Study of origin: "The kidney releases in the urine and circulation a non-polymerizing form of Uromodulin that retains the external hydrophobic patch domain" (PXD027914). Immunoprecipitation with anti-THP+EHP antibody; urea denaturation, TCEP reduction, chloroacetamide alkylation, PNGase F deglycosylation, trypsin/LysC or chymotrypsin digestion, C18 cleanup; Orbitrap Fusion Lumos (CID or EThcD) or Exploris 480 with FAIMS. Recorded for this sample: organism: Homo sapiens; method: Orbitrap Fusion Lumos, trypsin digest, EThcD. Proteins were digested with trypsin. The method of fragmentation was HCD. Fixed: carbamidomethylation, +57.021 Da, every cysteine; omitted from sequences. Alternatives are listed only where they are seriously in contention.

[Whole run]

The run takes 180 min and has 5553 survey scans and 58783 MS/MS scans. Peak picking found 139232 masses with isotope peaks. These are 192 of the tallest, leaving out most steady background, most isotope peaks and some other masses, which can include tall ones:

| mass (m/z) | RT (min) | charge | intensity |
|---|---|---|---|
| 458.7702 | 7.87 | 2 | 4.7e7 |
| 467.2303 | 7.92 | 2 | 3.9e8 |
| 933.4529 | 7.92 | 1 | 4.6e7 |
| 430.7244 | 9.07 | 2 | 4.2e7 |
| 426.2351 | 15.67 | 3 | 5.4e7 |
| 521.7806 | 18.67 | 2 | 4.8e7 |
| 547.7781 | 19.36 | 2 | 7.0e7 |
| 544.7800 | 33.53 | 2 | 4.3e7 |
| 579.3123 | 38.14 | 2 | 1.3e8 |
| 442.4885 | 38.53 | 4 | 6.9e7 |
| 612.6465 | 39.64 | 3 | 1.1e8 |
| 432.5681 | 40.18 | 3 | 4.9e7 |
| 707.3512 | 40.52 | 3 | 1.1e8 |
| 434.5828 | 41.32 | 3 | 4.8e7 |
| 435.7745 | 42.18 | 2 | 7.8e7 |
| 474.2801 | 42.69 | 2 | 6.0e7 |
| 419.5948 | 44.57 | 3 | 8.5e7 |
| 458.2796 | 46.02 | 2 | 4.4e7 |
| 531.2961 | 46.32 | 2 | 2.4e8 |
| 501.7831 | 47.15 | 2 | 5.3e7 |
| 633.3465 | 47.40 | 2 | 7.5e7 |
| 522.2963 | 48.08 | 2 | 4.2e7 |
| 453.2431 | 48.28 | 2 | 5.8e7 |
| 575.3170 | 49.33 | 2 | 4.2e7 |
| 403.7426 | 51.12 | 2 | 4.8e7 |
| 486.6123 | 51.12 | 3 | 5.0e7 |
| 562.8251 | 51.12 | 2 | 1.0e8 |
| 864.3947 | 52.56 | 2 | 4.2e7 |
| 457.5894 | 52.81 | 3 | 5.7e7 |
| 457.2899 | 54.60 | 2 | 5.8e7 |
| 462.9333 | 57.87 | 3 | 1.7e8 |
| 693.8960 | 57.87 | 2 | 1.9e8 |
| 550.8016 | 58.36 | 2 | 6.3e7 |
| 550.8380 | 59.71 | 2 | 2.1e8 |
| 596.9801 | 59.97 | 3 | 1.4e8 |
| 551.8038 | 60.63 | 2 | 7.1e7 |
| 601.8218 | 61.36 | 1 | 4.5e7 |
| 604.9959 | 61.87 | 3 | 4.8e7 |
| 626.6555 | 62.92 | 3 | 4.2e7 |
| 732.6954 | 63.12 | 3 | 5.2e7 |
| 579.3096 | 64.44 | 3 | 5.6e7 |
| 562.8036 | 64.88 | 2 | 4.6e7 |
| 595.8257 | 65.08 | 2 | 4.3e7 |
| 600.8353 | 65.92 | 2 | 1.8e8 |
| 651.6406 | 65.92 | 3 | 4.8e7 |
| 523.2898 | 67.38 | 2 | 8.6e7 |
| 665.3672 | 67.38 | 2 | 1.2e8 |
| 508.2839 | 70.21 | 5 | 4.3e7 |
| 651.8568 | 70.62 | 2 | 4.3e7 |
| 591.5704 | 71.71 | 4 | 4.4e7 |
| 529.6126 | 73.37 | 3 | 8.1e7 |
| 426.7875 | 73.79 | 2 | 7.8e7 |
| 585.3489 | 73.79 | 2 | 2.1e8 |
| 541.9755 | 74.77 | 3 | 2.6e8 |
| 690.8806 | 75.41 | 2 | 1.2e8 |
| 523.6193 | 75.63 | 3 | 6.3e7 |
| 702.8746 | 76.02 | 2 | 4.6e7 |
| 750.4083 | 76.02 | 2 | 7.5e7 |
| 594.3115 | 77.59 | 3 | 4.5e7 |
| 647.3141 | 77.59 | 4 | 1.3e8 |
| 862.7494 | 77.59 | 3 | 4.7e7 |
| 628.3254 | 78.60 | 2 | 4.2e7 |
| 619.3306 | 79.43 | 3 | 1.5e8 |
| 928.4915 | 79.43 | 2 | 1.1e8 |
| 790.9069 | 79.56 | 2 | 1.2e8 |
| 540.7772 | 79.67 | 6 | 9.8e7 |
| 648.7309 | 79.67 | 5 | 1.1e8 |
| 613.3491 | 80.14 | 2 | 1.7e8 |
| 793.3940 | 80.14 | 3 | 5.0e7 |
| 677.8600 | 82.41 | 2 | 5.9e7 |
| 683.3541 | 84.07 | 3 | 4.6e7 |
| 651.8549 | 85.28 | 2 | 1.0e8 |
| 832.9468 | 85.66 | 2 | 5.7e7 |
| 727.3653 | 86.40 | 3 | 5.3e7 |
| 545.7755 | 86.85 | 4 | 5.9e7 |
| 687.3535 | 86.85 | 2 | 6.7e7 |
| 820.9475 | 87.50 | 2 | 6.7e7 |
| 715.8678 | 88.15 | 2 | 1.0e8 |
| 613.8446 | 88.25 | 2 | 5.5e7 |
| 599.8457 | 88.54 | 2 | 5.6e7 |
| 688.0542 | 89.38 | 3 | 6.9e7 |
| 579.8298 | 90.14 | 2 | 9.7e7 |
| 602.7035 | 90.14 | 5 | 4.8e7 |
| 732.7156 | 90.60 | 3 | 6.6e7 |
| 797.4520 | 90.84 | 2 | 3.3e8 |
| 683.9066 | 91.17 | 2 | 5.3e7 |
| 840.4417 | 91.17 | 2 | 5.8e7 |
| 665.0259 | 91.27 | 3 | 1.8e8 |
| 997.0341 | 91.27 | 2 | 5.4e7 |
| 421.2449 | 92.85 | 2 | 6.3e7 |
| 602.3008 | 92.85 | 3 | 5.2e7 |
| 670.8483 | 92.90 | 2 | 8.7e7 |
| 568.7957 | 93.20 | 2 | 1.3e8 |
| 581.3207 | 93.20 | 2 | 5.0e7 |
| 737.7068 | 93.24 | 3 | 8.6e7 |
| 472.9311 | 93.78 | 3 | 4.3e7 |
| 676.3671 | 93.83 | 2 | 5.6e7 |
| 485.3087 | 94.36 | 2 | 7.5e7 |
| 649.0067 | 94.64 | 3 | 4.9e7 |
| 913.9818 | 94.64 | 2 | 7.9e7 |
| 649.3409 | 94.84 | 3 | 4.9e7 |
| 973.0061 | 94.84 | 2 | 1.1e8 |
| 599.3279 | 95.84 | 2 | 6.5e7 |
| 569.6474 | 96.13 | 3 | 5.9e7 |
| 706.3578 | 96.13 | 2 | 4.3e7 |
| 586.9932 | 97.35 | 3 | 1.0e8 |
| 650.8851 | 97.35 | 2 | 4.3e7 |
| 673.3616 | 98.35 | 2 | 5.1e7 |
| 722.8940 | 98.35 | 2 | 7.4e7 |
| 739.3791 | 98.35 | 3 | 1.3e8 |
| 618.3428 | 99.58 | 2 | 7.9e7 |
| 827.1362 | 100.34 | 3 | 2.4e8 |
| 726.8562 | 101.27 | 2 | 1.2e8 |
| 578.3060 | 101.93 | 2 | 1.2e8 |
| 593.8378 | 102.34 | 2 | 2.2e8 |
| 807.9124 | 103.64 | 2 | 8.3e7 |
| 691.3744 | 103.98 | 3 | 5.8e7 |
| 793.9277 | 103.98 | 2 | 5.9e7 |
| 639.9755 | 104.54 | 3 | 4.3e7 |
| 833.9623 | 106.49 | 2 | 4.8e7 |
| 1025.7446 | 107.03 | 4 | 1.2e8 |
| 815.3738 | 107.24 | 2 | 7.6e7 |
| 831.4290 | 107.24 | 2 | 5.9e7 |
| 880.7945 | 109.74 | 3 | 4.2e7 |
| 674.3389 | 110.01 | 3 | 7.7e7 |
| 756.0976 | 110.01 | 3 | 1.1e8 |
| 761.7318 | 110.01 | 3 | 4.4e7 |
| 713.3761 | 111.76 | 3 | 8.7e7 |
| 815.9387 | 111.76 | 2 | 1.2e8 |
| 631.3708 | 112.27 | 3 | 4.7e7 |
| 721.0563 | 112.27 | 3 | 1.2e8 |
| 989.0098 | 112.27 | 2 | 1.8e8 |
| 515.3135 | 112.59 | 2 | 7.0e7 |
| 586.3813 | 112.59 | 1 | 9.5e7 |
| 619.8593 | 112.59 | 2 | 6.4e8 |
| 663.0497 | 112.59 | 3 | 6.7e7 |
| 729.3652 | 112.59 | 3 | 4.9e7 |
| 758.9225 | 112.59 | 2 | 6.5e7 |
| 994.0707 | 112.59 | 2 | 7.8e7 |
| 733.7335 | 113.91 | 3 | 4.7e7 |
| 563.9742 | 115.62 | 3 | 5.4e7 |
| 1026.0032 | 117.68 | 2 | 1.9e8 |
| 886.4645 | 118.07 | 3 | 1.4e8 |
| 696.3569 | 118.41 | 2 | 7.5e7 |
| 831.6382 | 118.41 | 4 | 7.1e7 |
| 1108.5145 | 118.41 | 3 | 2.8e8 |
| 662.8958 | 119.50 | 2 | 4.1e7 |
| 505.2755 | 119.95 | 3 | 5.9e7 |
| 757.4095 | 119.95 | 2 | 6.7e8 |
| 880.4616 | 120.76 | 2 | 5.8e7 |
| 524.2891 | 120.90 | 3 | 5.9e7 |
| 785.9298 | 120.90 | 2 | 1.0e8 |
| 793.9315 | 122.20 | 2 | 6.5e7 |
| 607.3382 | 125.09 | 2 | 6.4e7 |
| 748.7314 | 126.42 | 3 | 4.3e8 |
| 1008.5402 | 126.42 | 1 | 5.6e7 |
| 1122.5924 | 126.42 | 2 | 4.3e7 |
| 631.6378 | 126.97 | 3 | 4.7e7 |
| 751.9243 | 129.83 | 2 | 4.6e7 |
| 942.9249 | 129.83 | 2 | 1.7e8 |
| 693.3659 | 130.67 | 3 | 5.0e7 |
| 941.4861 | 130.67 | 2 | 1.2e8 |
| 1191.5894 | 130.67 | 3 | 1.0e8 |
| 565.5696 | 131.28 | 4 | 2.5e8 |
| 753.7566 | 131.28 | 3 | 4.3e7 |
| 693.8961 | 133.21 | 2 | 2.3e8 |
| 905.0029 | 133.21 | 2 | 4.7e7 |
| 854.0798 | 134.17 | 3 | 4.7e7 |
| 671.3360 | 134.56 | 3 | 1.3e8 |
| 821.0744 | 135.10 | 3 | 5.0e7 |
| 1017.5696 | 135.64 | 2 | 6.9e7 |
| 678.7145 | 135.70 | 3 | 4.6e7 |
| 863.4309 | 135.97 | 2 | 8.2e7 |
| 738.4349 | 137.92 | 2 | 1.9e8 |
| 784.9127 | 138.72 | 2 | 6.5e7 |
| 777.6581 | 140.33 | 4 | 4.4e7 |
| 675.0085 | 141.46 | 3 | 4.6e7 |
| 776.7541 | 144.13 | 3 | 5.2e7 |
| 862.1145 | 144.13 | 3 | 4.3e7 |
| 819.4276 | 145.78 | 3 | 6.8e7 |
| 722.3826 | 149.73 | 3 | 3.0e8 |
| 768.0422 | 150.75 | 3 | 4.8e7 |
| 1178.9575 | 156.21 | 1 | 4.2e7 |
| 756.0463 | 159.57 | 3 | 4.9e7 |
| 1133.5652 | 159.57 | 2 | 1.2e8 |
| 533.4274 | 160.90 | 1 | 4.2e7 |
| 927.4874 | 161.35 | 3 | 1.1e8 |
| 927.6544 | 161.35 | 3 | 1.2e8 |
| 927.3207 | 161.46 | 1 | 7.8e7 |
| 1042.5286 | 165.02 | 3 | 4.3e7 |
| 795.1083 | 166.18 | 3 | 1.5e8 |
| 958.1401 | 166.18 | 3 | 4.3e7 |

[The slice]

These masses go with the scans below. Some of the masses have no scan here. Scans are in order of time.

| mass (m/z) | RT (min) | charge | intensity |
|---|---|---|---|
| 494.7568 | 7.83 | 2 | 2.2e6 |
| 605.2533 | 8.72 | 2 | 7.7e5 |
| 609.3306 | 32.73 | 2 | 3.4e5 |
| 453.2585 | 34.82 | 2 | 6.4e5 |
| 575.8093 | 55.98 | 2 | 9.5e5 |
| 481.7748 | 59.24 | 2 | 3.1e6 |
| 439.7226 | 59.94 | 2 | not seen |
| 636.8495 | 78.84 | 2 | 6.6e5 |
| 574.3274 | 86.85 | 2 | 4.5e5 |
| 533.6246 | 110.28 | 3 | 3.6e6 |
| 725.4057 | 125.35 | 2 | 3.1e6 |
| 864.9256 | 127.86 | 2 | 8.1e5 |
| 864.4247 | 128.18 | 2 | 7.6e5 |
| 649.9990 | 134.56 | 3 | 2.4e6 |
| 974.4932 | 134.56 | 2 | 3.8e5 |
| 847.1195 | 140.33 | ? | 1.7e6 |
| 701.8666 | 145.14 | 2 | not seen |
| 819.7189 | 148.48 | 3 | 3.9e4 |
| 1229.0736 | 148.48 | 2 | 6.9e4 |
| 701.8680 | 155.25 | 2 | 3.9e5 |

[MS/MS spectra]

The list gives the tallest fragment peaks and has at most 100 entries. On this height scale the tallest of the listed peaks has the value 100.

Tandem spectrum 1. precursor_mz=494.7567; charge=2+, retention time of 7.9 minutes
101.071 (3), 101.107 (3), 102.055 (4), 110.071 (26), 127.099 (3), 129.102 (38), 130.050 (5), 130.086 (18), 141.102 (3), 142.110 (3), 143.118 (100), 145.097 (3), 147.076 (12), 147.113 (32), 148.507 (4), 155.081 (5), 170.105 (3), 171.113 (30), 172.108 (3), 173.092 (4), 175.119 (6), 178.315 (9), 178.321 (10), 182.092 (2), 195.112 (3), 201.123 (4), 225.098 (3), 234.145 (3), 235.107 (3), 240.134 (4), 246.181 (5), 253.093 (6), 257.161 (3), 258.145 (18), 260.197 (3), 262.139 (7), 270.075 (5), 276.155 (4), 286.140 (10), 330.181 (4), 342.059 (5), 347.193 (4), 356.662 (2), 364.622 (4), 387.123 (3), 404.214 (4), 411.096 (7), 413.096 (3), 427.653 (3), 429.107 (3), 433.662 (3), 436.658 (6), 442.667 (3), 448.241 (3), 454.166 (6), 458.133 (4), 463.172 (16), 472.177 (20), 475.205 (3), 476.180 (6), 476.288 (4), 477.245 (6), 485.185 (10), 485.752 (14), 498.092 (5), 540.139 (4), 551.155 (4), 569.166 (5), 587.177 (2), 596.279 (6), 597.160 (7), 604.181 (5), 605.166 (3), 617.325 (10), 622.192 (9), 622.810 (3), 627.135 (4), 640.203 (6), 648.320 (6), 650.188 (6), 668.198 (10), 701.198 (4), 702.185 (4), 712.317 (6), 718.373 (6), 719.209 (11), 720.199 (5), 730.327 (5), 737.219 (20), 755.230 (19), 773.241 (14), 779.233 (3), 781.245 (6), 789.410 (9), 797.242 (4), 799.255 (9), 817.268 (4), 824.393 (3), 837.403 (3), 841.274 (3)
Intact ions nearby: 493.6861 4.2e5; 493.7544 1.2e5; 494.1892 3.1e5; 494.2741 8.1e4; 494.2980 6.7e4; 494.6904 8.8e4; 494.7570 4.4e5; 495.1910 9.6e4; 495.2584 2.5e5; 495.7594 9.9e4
Interpretation: QAATGNAIDK (confidence 85%); something unlisted (confidence 15%)
Fragment annotation:
  147.11 y(1)+
  262.14 y(2)+
  617.33 y(6)+
  718.37 y(7)+
  789.41 y(8)+
  129.10 y(1)-H2O+
  130.09 y(1)-NH3+
  182.09 b(2)-H2O+
  596.28 b(7)-H2O+
  824.39 b(9)-H2O+
  101.07 a(1)+
  172.11 a(2)+
  485.75 prec-H2O++
  101.11 Imm-K

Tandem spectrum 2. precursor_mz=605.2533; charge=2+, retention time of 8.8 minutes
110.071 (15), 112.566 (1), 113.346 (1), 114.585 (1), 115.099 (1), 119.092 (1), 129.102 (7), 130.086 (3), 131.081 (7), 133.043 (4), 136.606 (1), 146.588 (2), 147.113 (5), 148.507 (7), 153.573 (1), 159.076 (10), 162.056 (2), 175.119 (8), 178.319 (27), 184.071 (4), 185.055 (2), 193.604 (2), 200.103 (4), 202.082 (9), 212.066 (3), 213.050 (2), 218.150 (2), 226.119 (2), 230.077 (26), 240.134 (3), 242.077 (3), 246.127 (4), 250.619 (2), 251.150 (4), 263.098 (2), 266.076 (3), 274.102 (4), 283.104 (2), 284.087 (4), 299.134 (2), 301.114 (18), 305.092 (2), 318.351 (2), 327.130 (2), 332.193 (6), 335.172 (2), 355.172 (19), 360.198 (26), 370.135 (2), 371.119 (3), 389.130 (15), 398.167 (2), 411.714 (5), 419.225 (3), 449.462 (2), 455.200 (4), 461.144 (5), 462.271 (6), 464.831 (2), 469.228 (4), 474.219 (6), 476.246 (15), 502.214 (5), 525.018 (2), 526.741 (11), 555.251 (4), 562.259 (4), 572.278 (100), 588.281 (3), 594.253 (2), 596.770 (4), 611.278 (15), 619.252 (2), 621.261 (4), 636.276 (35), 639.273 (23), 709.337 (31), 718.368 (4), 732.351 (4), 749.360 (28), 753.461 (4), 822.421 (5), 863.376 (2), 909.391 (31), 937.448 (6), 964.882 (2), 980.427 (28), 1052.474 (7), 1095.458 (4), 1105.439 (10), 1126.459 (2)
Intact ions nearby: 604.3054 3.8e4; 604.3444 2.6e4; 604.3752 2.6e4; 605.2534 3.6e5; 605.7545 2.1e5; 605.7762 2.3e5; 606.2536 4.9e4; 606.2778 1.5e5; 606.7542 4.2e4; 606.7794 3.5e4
Interpretation: NDACLCGSGQK (confidence 99%)
Fragment annotation:
  147.11 y(1)+
  332.19 y(3)+
  419.23 y(4)+
  476.25 y(5)+
  636.28 y(6)+
  749.36 y(7)+
  909.39 y(8)+
  455.20 y(8)++
  980.43 y(9)+
  1095.46 y(10)+
  230.08 b(2)+
  301.11 b(3)+
  461.14 b(4)+
  129.10 y(1)-H2O+
  130.09 y(1)-NH3+
  619.25 y(6)-NH3+
  212.07 b(2)-H2O+
  213.05 b(2)-NH3+
  283.10 b(3)-H2O+
  284.09 b(3)-NH3+
  202.08 a(2)+
  305.09 int(CGS)
  133.04 Imm-C(cam)

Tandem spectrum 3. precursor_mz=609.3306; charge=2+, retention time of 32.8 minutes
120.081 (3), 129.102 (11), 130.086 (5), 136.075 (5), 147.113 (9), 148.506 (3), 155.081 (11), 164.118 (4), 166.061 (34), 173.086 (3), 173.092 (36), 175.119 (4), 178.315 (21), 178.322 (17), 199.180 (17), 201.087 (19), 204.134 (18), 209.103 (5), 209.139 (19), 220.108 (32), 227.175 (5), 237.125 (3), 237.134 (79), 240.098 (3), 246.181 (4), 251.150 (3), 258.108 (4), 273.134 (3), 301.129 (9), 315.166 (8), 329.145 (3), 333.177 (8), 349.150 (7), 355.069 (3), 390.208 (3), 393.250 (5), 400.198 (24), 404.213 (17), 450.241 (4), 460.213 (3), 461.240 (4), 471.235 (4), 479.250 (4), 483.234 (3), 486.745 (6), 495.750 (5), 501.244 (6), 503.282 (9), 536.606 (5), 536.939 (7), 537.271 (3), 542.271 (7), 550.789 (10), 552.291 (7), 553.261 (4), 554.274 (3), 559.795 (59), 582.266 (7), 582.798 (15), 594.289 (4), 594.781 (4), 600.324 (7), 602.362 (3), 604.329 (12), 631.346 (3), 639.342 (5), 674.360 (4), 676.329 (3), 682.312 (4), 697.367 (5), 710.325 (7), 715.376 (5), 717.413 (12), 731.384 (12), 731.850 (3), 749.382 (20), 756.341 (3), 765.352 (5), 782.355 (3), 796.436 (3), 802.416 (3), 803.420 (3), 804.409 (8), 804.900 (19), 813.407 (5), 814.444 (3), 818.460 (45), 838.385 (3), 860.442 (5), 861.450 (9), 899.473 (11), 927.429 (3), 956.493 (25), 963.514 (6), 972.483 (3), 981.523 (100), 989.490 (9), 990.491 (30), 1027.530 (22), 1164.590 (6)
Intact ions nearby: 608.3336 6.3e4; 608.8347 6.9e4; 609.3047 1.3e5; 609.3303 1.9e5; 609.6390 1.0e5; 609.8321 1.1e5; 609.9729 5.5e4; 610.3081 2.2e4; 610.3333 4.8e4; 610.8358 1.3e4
Interpretation: VHYTLTVAEGK (confidence 99%)
Fragment annotation:
  147.11 y(1)+
  204.13 y(2)+
  333.18 y(3)+
  404.21 y(4)+
  503.28 y(5)+
  604.33 y(6)+
  717.41 y(7)+
  818.46 y(8)+
  981.52 y(9)+
  559.80 y(10)++
  237.13 b(2)+
  400.20 b(3)+
  501.24 b(4)+
  715.38 b(6)+
  814.44 b(7)+
  129.10 y(1)-H2O+
  130.09 y(1)-NH3+
  315.17 y(3)-H2O+
  963.51 y(9)-H2O+
  550.79 y(10)-H2O++
  483.23 b(4)-H2O+
  697.37 b(6)-H2O+
  796.44 b(7)-H2O+
  209.14 a(2)+
  600.32 prec-H2O++
  173.09 int(AE-CO)
  201.09 int(AE)
  240.10 int(AEG-H2O)
  258.11 int(AEG)
  273.13 int(HY-CO)
  301.13 int(HY)
  479.25 int(YTLT)
  136.08 Imm-Y

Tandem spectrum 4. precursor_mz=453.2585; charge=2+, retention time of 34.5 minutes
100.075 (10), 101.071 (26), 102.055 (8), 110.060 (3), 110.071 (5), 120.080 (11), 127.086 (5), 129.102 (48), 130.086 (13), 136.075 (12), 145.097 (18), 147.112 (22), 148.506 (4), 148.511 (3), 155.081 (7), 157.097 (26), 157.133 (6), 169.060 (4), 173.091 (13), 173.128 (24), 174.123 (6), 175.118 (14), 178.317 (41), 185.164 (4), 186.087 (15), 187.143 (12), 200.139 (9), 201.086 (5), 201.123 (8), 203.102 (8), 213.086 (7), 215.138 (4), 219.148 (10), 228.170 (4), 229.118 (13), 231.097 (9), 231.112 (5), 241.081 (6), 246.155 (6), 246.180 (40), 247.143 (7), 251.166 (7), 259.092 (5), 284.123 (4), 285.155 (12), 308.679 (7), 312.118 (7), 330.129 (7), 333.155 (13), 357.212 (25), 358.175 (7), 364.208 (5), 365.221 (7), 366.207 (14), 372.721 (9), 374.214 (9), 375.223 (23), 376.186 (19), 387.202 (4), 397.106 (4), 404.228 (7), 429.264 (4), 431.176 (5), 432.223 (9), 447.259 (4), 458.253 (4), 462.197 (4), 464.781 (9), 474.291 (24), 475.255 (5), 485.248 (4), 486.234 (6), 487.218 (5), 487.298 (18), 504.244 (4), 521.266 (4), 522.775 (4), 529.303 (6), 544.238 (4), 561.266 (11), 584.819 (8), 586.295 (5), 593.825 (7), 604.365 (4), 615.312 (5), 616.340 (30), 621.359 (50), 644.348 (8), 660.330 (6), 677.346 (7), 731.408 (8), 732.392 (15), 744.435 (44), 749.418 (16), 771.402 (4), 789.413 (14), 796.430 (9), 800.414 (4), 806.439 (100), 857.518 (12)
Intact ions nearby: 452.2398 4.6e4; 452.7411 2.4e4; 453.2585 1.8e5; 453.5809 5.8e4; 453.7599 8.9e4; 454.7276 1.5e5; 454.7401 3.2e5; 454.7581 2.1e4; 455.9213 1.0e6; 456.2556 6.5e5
Interpretation: VGQFVEVK (confidence 99%)
Fragment annotation:
  147.11 y(1)+
  246.18 y(2)+
  375.22 y(3)+
  474.29 y(4)+
  621.36 y(5)+
  749.42 y(6)+
  806.44 y(7)+
  157.10 b(2)+
  285.16 b(3)+
  432.22 b(4)+
  660.33 b(6)+
  130.09 y(1)-NH3+
  228.17 y(2)-H2O+
  357.21 y(3)-H2O+
  731.41 y(6)-H2O+
  732.39 y(6)-NH3+
  366.21 y(6)-H2O++
  789.41 y(7)-NH3+
  129.10 a(2)+
  404.23 a(4)+
  186.09 int(GQ)
  201.12 int(VE-CO)
  219.15 int(FV-CO)
  229.12 int(VE)
  247.14 int(FV)
  333.16 int(GQF)
  358.18 int(FVE-H2O)
  376.19 int(FVE)
  475.26 int(FVEV)
  504.24 int(QFVE)
  101.07 Imm-Q
  102.06 Imm-E
  120.08 Imm-F
Another precursor seems to contribute: ATEEAIKELQAR [z=3] - b(2)+ 173.09, y(1)+ 175.12, y(2)+ 246.16, y(3)+ 374.21, b(4)+ 431.18, y(4)+ 487.30, y(5)+ 616.34, y(6)+ 744.44, y(7)+ 857.52

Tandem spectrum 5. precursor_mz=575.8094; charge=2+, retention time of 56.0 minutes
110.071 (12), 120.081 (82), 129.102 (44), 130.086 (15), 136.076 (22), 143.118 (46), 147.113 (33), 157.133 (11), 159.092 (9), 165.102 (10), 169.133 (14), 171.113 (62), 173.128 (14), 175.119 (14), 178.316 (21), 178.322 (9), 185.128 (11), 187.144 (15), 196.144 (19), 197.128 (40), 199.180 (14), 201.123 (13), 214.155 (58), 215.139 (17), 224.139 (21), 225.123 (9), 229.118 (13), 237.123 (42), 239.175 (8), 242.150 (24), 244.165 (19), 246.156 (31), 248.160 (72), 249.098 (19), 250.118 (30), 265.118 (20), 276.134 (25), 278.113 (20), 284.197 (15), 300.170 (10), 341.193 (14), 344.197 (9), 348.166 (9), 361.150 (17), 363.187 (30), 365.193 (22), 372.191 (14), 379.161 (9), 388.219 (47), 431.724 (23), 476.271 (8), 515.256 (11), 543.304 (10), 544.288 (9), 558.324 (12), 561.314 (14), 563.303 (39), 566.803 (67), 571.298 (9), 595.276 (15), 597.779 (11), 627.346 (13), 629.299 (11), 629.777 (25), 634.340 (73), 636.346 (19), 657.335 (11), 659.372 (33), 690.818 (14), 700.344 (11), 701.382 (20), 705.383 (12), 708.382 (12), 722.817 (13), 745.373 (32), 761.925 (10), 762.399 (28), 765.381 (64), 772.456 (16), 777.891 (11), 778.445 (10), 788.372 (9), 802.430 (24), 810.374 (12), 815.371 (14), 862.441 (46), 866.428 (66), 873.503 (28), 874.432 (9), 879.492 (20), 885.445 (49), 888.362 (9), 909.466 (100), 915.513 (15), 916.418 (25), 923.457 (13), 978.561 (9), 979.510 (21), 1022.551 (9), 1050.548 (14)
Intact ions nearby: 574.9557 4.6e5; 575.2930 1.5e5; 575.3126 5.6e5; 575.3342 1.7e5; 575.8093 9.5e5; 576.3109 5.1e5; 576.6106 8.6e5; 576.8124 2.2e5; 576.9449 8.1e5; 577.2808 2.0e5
Interpretation: QLFQASIDTK (confidence 99%)
Fragment annotation:
  147.11 y(1)+
  248.16 y(2)+
  363.19 y(3)+
  476.27 y(4)+
  563.30 y(5)+
  634.34 y(6)+
  762.40 y(7)+
  909.47 y(8)+
  1022.55 y(9)+
  242.15 b(2)+
  129.10 y(1)-H2O+
  130.09 y(1)-NH3+
  745.37 y(7)-NH3+
  224.14 b(2)-H2O+
  225.12 b(2)-NH3+
  372.19 b(3)-NH3+
  657.34 b(6)-H2O+
  885.45 b(8)-H2O+
  214.16 a(2)+
  566.80 prec-H2O++
  120.08 Imm-F

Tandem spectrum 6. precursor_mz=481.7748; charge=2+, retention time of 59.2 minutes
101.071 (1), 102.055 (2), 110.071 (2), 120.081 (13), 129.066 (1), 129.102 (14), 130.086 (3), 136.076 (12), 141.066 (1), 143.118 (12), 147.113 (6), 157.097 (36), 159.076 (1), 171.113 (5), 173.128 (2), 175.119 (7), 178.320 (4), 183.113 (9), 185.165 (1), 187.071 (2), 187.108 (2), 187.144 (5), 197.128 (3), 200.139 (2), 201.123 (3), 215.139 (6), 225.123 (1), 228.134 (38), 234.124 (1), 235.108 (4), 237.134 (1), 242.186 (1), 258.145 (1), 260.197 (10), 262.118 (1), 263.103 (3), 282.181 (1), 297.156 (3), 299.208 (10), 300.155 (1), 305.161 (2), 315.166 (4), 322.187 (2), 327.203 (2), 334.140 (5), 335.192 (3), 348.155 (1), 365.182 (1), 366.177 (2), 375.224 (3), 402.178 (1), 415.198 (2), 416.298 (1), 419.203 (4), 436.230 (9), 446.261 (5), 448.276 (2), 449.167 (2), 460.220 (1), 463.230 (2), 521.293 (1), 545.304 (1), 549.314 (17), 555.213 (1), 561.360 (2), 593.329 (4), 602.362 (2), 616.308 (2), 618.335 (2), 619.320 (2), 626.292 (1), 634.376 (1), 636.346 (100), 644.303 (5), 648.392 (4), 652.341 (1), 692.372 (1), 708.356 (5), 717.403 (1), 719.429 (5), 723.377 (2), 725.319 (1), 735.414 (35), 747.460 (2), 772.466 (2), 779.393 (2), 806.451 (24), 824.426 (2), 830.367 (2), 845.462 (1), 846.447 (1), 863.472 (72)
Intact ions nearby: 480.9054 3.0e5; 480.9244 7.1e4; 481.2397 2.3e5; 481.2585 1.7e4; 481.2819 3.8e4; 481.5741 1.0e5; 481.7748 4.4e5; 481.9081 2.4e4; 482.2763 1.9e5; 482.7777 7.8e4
Interpretation: VGAVSLNFR (confidence 99%)
Fragment annotation:
  175.12 y(1)+
  322.19 y(2)+
  436.23 y(3)+
  549.31 y(4)+
  636.35 y(5)+
  735.41 y(6)+
  806.45 y(7)+
  863.47 y(8)+
  157.10 b(2)+
  228.13 b(3)+
  327.20 b(4)+
  305.16 y(2)-NH3+
  419.20 y(3)-NH3+
  618.34 y(5)-H2O+
  619.32 y(5)-NH3+
  717.40 y(6)-H2O+
  845.46 y(8)-H2O+
  846.45 y(8)-NH3+
  129.10 a(2)+
  200.14 a(3)+
  299.21 a(4)+
  101.07 int(GA-CO)
  129.07 int(GA)
  143.12 int(AV-CO)
  171.11 int(AV)
  173.13 int(SL-CO)
  183.11 int(SL-H2O)
  187.11 int(VS)
  201.12 int(SL)
  234.12 int(NF-CO)
  258.15 int(AVS)
  262.12 int(NF)
  297.16 int(SLN-H2O)
  315.17 int(SLN)
  120.08 Imm-F

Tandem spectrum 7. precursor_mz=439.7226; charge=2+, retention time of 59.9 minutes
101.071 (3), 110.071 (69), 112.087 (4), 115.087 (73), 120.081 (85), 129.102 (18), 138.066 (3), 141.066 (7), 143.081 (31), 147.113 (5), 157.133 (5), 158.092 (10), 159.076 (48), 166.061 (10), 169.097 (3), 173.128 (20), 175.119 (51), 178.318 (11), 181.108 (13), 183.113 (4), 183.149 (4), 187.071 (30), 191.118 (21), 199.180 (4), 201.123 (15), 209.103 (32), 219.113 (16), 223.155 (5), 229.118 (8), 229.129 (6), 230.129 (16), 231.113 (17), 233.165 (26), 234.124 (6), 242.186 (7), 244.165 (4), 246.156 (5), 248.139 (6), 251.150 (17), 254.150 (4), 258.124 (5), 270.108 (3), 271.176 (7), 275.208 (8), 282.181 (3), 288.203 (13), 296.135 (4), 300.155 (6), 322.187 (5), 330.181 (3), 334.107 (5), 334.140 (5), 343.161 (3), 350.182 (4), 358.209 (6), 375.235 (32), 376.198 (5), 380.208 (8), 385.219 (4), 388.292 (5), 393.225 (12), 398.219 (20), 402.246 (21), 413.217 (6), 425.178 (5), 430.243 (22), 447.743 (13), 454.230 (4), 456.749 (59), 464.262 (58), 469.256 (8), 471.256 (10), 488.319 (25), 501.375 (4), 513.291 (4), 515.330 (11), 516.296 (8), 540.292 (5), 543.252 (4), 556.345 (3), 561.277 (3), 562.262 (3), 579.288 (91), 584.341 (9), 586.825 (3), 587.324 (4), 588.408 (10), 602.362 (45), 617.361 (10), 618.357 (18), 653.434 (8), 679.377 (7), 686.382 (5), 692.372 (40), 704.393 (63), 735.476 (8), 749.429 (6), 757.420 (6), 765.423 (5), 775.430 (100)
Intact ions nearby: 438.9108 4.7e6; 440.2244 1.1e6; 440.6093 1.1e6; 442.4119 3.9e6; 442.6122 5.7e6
Interpretation: DALDAFAR (confidence 95%)
Fragment annotation:
  175.12 y(1)+
  246.16 y(2)+
  393.23 y(3)+
  464.26 y(4)+
  579.29 y(5)+
  692.37 y(6)+
  187.07 b(2)+
  300.16 b(3)+
  158.09 y(1)-NH3+
  229.13 y(2)-NH3+
  376.20 y(3)-NH3+
  561.28 y(5)-H2O+
  562.26 y(5)-NH3+
  159.08 a(2)+
  334.14 int(DAF)
  112.09 Imm-R-NH3
  120.08 Imm-F
Another precursor seems to contribute: AAFIHASEISLR [z=3] - b(2)+ 143.08, y(2)+ 288.20, y(3)+ 375.24, y(4)+ 488.32, b(5)+ 540.29, y(5)+ 617.36, y(6)+ 704.39, y(7)+ 775.43

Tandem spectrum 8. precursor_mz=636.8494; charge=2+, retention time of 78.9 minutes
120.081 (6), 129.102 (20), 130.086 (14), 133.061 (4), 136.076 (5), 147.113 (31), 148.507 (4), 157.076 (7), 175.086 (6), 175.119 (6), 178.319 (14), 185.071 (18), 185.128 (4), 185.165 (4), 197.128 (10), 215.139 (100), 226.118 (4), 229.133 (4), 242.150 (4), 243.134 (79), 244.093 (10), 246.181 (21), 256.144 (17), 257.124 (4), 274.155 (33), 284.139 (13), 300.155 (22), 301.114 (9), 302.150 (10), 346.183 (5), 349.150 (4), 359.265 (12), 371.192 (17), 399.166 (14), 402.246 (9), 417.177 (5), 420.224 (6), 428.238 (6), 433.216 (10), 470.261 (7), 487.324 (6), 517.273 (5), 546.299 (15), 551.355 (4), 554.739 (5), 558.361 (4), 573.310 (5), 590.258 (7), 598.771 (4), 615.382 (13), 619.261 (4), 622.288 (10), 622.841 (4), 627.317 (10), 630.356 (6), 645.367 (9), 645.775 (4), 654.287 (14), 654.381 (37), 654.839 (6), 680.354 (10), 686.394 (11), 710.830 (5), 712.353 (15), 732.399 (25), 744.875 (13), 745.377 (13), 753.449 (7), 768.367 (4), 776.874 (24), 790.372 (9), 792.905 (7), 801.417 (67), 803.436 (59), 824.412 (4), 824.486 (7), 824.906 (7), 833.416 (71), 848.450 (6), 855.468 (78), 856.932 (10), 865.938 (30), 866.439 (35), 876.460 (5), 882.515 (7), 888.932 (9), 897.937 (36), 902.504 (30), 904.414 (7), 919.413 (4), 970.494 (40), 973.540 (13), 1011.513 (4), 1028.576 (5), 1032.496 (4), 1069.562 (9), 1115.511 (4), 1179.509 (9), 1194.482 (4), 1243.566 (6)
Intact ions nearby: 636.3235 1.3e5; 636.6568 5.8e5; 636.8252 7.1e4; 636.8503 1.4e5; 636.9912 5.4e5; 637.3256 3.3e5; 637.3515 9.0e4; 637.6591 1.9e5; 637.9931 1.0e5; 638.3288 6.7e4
Interpretation: ADLAVASVLSGNR (confidence 90%)
Fragment annotation:
  175.12 y(1)+
  346.18 y(3)+
  433.22 y(4)+
  546.30 y(5)+
  645.37 y(6)+
  732.40 y(7)+
  803.44 y(8)+
  902.50 y(9)+
  973.54 y(10)+
  300.16 b(3)+
  371.19 b(4)+
  470.26 b(5)+

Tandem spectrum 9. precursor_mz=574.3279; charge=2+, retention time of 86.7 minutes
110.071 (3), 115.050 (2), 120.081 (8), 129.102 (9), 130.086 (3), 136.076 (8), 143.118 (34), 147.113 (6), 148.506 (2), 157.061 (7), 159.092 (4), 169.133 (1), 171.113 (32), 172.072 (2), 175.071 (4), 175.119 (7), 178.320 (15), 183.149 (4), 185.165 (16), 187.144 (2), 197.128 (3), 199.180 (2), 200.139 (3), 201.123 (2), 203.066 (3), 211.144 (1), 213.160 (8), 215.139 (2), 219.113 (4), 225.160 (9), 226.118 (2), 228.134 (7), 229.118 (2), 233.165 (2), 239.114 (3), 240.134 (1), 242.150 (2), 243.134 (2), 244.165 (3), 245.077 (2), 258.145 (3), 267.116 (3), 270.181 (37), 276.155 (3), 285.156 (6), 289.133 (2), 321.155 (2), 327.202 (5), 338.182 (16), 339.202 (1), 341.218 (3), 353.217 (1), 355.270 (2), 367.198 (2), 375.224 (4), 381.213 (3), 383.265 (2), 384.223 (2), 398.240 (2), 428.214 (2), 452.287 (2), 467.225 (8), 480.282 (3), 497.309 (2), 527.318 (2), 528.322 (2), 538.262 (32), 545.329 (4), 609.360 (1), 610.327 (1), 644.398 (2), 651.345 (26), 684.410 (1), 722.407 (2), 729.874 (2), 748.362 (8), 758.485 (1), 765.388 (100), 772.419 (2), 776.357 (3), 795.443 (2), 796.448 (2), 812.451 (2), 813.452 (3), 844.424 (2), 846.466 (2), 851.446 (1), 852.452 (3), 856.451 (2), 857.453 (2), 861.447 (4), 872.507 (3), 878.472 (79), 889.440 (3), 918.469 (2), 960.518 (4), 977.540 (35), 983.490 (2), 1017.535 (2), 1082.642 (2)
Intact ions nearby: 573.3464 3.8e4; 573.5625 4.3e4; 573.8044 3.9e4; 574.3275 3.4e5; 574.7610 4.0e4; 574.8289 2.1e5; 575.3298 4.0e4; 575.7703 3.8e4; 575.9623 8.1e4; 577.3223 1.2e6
Interpretation: GIVINLAEYR (confidence 99%)
Fragment annotation:
  175.12 y(1)+
  338.18 y(2)+
  467.23 y(3)+
  538.26 y(4)+
  651.35 y(5)+
  765.39 y(6)+
  878.47 y(7)+
  977.54 y(8)+
  171.11 b(2)+
  270.18 b(3)+
  383.27 b(4)+
  497.31 b(5)+
  321.16 y(2)-NH3+
  748.36 y(6)-NH3+
  861.45 y(7)-NH3+
  960.52 y(8)-NH3+
  480.28 b(5)-NH3+
  143.12 a(2)+
  355.27 a(4)+
  185.17 int(IV-CO)
  200.14 int(IN-CO)
  213.16 int(IV)
  228.13 int(IN)
  327.20 int(VIN)
  341.22 int(INL)
  428.21 int(NLAE)
  136.08 Imm-Y

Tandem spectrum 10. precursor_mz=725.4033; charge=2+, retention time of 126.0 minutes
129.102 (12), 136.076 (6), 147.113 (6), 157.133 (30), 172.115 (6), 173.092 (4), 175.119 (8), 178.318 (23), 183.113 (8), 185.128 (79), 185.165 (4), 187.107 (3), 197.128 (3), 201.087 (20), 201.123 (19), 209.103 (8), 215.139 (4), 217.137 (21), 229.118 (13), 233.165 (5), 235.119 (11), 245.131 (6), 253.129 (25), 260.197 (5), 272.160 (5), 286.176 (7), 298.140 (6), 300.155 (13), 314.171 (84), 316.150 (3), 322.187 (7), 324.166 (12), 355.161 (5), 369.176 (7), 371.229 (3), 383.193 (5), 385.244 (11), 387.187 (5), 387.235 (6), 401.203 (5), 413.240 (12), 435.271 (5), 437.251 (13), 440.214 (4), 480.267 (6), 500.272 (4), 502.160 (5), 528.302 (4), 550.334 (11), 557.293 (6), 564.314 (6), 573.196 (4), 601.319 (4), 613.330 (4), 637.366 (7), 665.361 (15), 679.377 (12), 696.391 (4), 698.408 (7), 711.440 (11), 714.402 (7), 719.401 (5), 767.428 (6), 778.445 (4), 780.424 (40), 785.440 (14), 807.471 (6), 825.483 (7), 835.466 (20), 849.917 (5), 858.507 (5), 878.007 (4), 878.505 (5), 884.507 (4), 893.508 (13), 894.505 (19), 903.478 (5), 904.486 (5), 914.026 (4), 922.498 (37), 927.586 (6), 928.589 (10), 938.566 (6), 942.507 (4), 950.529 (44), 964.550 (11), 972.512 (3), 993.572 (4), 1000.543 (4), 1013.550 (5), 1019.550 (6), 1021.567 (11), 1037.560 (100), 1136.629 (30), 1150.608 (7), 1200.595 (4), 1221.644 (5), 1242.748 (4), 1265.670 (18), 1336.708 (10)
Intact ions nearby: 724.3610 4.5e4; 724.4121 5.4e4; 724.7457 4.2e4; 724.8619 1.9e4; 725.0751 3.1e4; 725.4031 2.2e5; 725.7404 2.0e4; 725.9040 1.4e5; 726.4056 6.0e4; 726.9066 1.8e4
Interpretation: unknown

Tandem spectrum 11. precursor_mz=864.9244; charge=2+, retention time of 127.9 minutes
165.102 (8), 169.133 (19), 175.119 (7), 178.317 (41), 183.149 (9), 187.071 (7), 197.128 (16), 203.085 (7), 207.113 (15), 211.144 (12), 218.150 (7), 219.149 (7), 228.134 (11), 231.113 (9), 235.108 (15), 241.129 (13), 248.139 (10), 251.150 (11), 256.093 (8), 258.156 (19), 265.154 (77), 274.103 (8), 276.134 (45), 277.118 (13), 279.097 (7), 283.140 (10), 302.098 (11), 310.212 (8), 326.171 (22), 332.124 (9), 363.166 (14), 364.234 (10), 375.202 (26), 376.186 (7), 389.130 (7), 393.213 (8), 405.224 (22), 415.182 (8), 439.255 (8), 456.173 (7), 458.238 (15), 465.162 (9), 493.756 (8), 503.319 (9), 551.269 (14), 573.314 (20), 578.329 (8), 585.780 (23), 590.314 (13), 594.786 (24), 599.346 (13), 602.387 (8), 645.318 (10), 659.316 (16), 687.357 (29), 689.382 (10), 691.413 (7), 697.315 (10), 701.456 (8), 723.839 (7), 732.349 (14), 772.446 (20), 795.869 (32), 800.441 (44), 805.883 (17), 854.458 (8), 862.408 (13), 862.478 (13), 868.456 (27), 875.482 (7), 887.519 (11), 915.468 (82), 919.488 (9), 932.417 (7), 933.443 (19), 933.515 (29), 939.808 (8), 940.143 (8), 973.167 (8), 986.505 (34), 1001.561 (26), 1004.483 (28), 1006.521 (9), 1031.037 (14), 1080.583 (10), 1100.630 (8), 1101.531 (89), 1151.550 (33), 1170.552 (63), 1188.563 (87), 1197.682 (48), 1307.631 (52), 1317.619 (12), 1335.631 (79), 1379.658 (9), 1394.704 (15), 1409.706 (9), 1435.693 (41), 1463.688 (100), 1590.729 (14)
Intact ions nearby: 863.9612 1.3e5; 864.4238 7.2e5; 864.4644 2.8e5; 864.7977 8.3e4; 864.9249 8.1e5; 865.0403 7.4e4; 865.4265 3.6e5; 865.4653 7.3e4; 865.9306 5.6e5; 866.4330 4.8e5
Interpretation: TRFPANLDADSFQFV as its M+1 isotope (confidence 99%)
Fragment annotation:
  265.15 y(2)+
  393.21 y(3)+
  258.16 b(2)+
  405.22 b(3)+
  573.31 b(5)+
  687.36 b(6)+
  800.44 b(7)+
  915.47 b(8)+
  458.24 b(8)++
  986.51 b(9)+
  493.76 b(9)++
  1101.53 b(10)+
  551.27 b(10)++
  1188.56 b(11)+
  594.79 b(11)++
  1335.63 b(12)+
  1463.69 b(13)+
  732.35 b(13)++
  805.88 b(14)++
  375.20 y(3)-H2O+
  376.19 y(3)-NH3+
  241.13 b(2)-NH3+
  1170.55 b(11)-H2O+
  585.78 b(11)-H2O++
  1317.62 b(12)-H2O+
  659.32 b(12)-H2O++
  723.84 b(13)-NH3++
  772.45 a(7)+
  1307.63 a(12)+
  1435.69 a(13)+
  187.07 int(DA)
  207.11 int(SF-CO)
  228.13 int(NL)
  235.11 int(SF)
  248.14 int(FQ-CO)
  256.09 int(ADS-H2O)
  274.10 int(ADS)
  276.13 int(FQ)
  283.14 int(PAN)
  302.10 int(DAD)
  363.17 int(SFQ)
  389.13 int(DADS)
  415.18 int(LDAD)

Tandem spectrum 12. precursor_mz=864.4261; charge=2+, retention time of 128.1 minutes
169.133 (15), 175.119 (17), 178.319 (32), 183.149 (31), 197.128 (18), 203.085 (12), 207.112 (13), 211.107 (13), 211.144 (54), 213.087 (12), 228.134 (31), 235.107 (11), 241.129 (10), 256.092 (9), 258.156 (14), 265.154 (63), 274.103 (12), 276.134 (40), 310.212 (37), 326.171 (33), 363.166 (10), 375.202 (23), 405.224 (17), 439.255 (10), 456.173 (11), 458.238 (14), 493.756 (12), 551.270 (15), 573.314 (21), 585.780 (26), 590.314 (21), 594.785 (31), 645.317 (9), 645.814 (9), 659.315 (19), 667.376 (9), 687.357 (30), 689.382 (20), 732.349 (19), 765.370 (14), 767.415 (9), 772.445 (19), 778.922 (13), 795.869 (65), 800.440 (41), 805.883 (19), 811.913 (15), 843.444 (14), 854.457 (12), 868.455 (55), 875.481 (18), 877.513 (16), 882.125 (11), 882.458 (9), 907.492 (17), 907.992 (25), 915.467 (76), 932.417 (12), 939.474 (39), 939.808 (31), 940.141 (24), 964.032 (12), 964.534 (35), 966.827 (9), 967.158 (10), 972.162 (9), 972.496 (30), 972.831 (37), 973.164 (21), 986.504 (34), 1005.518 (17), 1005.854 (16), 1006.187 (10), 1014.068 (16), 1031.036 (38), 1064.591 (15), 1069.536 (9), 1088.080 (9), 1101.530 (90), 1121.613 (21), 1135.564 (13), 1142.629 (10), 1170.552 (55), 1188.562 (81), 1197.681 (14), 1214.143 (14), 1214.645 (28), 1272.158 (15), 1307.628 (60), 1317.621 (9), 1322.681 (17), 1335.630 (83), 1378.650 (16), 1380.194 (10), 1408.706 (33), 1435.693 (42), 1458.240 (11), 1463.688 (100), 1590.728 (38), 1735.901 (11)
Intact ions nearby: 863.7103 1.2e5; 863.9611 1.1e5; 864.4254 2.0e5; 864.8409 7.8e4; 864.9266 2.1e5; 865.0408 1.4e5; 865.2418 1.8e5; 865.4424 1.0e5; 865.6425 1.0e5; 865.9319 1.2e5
Interpretation: TRFPANLDADSFQFV (confidence 99%)
Fragment annotation:
  265.15 y(2)+
  258.16 b(2)+
  405.22 b(3)+
  573.31 b(5)+
  687.36 b(6)+
  800.44 b(7)+
  915.47 b(8)+
  458.24 b(8)++
  986.50 b(9)+
  493.76 b(9)++
  1101.53 b(10)+
  551.27 b(10)++
  1188.56 b(11)+
  594.79 b(11)++
  1335.63 b(12)+
  1463.69 b(13)+
  732.35 b(13)++
  805.88 b(14)++
  375.20 y(3)-H2O+
  241.13 b(2)-NH3+
  1170.55 b(11)-H2O+
  585.78 b(11)-H2O++
  1317.62 b(12)-H2O+
  659.32 b(12)-H2O++
  772.45 a(7)+
  1307.63 a(12)+
  1435.69 a(13)+
  256.09 int(ADS-H2O)
  274.10 int(ADS)
  363.17 int(SFQ)

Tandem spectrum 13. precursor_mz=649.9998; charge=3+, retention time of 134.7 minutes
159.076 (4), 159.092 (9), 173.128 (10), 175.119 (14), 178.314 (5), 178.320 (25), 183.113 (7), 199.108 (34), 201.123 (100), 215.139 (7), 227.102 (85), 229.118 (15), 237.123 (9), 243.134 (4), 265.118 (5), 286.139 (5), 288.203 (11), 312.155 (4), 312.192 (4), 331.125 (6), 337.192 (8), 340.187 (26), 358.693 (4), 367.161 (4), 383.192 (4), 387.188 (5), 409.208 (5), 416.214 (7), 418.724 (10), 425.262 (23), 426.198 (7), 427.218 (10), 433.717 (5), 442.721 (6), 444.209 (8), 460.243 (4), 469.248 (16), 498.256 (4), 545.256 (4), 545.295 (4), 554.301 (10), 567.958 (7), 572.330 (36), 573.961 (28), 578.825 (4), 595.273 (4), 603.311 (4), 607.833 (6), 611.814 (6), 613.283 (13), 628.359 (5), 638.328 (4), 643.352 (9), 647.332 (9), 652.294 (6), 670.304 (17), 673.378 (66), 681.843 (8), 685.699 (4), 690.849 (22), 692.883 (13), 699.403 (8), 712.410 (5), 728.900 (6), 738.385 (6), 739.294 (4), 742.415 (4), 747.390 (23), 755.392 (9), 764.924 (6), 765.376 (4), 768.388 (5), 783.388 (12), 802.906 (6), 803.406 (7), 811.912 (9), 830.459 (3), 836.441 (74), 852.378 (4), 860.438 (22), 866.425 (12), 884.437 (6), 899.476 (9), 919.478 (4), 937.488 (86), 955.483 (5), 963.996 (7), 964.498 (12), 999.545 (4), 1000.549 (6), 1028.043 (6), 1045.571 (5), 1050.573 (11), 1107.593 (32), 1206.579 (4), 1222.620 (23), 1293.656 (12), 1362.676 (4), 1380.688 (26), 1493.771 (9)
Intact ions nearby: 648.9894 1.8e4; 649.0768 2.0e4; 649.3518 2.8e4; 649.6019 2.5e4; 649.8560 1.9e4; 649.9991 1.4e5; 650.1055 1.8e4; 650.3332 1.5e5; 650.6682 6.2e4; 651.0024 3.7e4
Interpretation: DLPEISADGLTYTFHLR (confidence 99%)
Fragment annotation:
  175.12 y(1)+
  288.20 y(2)+
  425.26 y(3)+
  572.33 y(4)+
  673.38 y(5)+
  337.19 y(5)++
  836.44 y(6)+
  418.72 y(6)++
  937.49 y(7)+
  469.25 y(7)++
  1050.57 y(8)+
  1107.59 y(9)+
  554.30 y(9)++
  1222.62 y(10)+
  611.81 y(10)++
  1293.66 y(11)+
  647.33 y(11)++
  1380.69 y(12)+
  690.85 y(12)++
  1493.77 y(13)+
  747.39 y(13)++
  811.91 y(14)++
  860.44 y(15)++
  573.96 y(15)+++
  229.12 b(2)+
  919.48 y(7)-H2O+
  460.24 y(7)-H2O++
  545.30 y(9)-H2O++
  638.33 y(11)-H2O++
  1362.68 y(12)-H2O+
  681.84 y(12)-H2O++
  738.39 y(13)-H2O++
  802.91 y(14)-H2O++
  803.41 y(14)-NH3++
  201.12 a(2)+
  159.08 int(SA)
  199.11 int(PE-CO)
  215.14 int(LT)
  227.10 int(PE)
  237.12 int(TY-CO)
  243.13 int(EI)
  265.12 int(TY)
  286.14 int(DGL)
  331.13 int(SADG)
  340.19 int(LPE)
  387.19 int(ISAD)
  427.22 int(PEIS)
  498.26 int(PEISA)
  613.28 int(PEISAD)

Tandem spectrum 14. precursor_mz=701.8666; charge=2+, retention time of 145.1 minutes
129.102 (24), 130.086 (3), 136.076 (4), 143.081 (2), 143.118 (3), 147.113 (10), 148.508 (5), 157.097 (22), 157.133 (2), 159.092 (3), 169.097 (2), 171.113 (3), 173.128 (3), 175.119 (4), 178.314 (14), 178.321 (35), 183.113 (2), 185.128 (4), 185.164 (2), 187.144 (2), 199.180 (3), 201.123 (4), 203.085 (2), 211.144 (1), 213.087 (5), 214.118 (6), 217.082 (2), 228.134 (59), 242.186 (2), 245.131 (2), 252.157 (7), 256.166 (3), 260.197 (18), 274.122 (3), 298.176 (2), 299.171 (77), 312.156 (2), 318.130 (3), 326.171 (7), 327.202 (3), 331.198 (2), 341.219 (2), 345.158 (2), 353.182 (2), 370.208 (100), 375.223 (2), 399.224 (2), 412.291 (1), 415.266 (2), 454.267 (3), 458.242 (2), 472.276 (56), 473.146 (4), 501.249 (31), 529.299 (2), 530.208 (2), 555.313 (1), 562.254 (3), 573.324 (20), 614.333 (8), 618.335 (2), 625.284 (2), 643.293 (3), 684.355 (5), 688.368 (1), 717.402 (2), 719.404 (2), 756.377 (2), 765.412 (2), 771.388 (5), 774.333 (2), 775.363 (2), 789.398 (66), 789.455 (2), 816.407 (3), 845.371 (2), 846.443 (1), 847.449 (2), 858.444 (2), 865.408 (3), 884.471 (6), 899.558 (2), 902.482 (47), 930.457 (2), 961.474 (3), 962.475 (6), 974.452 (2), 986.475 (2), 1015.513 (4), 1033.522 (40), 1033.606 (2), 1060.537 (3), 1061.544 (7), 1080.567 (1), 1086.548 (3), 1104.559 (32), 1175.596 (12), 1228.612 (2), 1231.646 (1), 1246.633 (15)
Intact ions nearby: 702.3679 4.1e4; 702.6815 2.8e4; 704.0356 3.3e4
Interpretation: unassigned

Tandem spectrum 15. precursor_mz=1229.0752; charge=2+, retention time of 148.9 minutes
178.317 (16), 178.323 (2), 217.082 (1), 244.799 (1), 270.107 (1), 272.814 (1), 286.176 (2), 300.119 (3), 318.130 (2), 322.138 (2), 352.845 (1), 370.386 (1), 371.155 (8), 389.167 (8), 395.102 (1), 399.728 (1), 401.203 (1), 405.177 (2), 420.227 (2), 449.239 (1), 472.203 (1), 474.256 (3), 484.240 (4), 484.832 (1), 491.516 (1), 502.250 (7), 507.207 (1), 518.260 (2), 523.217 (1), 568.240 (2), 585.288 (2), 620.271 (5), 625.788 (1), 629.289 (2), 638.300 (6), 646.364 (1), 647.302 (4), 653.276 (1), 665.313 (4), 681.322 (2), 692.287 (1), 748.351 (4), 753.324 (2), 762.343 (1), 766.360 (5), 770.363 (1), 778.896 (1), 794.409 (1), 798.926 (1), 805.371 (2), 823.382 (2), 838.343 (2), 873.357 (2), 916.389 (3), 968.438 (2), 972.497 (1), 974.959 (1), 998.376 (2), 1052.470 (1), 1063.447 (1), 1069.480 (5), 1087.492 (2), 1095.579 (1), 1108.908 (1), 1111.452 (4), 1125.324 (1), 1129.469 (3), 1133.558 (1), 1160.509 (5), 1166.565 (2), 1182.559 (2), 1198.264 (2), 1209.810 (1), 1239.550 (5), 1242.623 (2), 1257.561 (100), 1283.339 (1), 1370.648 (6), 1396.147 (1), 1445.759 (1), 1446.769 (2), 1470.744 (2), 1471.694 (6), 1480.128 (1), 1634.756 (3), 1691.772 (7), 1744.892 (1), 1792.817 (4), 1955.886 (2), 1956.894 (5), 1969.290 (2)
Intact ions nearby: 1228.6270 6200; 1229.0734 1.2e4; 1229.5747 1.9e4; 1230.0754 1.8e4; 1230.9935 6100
Interpretation: TDTAIYTGYTIPPFYDSMCLK (confidence 99%)
Fragment annotation:
  420.23 y(3)+
  638.30 y(5)+
  753.32 y(6)+
  916.39 y(7)+
  1063.45 y(8)+
  1160.51 y(9)+
  1257.56 y(10)+
  629.29 y(10)++
  1370.65 y(11)+
  1471.69 y(12)+
  1634.76 y(13)+
  1691.77 y(14)+
  1792.82 y(15)+
  1955.89 y(16)+
  217.08 b(2)+
  318.13 b(3)+
  389.17 b(4)+
  502.25 b(5)+
  665.31 b(6)+
  766.36 b(7)+
  823.38 b(8)+
  1087.49 b(10)+
  1239.55 y(10)-H2O+
  300.12 b(3)-H2O+
  371.16 b(4)-H2O+
  484.24 b(5)-H2O+
  647.30 b(6)-H2O+
  748.35 b(7)-H2O+
  805.37 b(8)-H2O+
  968.44 b(9)-H2O+
  1069.48 b(10)-H2O+
  1182.56 b(11)-H2O+
  474.26 a(5)+
  286.18 int(TAI)
  322.14 int(YTG)
  401.20 int(DTAI)
  449.24 int(TAIY)
  523.22 int(PFYD)
  620.27 int(PPFYD)
  1956.89 y(16)+ M+1

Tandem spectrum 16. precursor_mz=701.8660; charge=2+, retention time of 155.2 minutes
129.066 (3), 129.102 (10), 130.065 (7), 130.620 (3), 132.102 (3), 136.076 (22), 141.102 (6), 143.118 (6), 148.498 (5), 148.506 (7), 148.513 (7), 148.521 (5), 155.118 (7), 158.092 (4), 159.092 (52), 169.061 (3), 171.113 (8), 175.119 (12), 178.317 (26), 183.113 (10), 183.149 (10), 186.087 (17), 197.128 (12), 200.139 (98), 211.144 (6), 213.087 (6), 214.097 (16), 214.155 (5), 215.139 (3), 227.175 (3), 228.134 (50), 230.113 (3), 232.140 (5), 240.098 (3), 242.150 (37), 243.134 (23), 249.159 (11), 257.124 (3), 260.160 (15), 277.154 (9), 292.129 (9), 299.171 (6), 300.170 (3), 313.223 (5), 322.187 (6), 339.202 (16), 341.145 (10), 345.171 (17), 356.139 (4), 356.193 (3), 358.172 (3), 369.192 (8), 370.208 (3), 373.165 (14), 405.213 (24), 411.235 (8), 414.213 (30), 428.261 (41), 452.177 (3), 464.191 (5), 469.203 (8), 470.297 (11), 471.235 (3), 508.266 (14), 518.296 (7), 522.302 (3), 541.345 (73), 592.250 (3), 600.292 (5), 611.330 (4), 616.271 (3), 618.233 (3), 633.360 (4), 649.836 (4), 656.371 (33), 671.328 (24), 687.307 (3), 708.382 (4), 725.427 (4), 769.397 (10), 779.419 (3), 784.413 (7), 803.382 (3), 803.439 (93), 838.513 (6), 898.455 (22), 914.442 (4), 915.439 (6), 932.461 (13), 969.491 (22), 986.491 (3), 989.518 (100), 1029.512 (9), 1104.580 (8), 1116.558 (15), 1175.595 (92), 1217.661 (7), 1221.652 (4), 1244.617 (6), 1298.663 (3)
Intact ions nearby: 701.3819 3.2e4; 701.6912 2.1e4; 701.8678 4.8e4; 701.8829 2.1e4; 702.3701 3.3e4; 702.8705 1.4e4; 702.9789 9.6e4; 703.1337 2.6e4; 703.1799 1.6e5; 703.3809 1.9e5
Interpretation: NIWWFDLPVGR (confidence 99%)
Fragment annotation:
  175.12 y(1)+
  232.14 y(2)+
  428.26 y(4)+
  541.35 y(5)+
  656.37 y(6)+
  803.44 y(7)+
  989.52 y(8)+
  1175.60 y(9)+
  228.13 b(2)+
  414.21 b(3)+
  600.29 b(4)+
  158.09 y(1)-NH3+
  411.24 y(4)-NH3+
  200.14 a(2)+
  183.15 int(LP-CO)
  197.13 int(PV)
  211.14 int(LP)
  300.17 int(IW)
  345.17 int(WW-CO)
  373.17 int(WW)
  159.09 Imm-W
Another precursor seems to contribute: IYQLPDQQFANLYWFR [z=3] - b(2)+ 277.15, y(2)+ 322.19, b(3)+ 405.21, y(3)+ 508.27, b(4)+ 518.30, y(4)+ 671.33, y(5)+ 784.41, y(6)+ 898.46, y(7)+ 969.49, b(8)+ 986.49, y(8)+ 1116.56, y(9)+ 1244.62

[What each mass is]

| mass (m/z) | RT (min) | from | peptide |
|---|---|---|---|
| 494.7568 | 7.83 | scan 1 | QAATGNAIDK |
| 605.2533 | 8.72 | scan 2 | NDACLCGSGQK |
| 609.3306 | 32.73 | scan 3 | VHYTLTVAEGK |
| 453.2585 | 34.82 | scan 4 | VGQFVEVK |
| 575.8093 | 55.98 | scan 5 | QLFQASIDTK |
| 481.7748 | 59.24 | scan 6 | VGAVSLNFR |
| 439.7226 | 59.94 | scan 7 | DALDAFAR |
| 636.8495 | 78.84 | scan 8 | ADLAVASVLSGNR |
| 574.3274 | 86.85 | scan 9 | GIVINLAEYR |
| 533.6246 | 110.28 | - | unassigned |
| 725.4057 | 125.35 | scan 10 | unassigned |
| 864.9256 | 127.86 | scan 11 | TRFPANLDADSFQFV as its M+1 isotope |
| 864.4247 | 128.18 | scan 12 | TRFPANLDADSFQFV |
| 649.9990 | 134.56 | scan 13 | DLPEISADGLTYTFHLR |
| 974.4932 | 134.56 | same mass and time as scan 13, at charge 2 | DLPEISADGLTYTFHLR |
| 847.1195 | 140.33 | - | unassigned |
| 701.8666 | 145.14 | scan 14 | unassigned |
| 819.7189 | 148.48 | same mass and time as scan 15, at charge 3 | TDTAIYTGYTIPPFYDSMCLK |
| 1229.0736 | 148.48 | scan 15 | TDTAIYTGYTIPPFYDSMCLK |
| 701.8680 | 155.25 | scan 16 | NIWWFDLPVGR |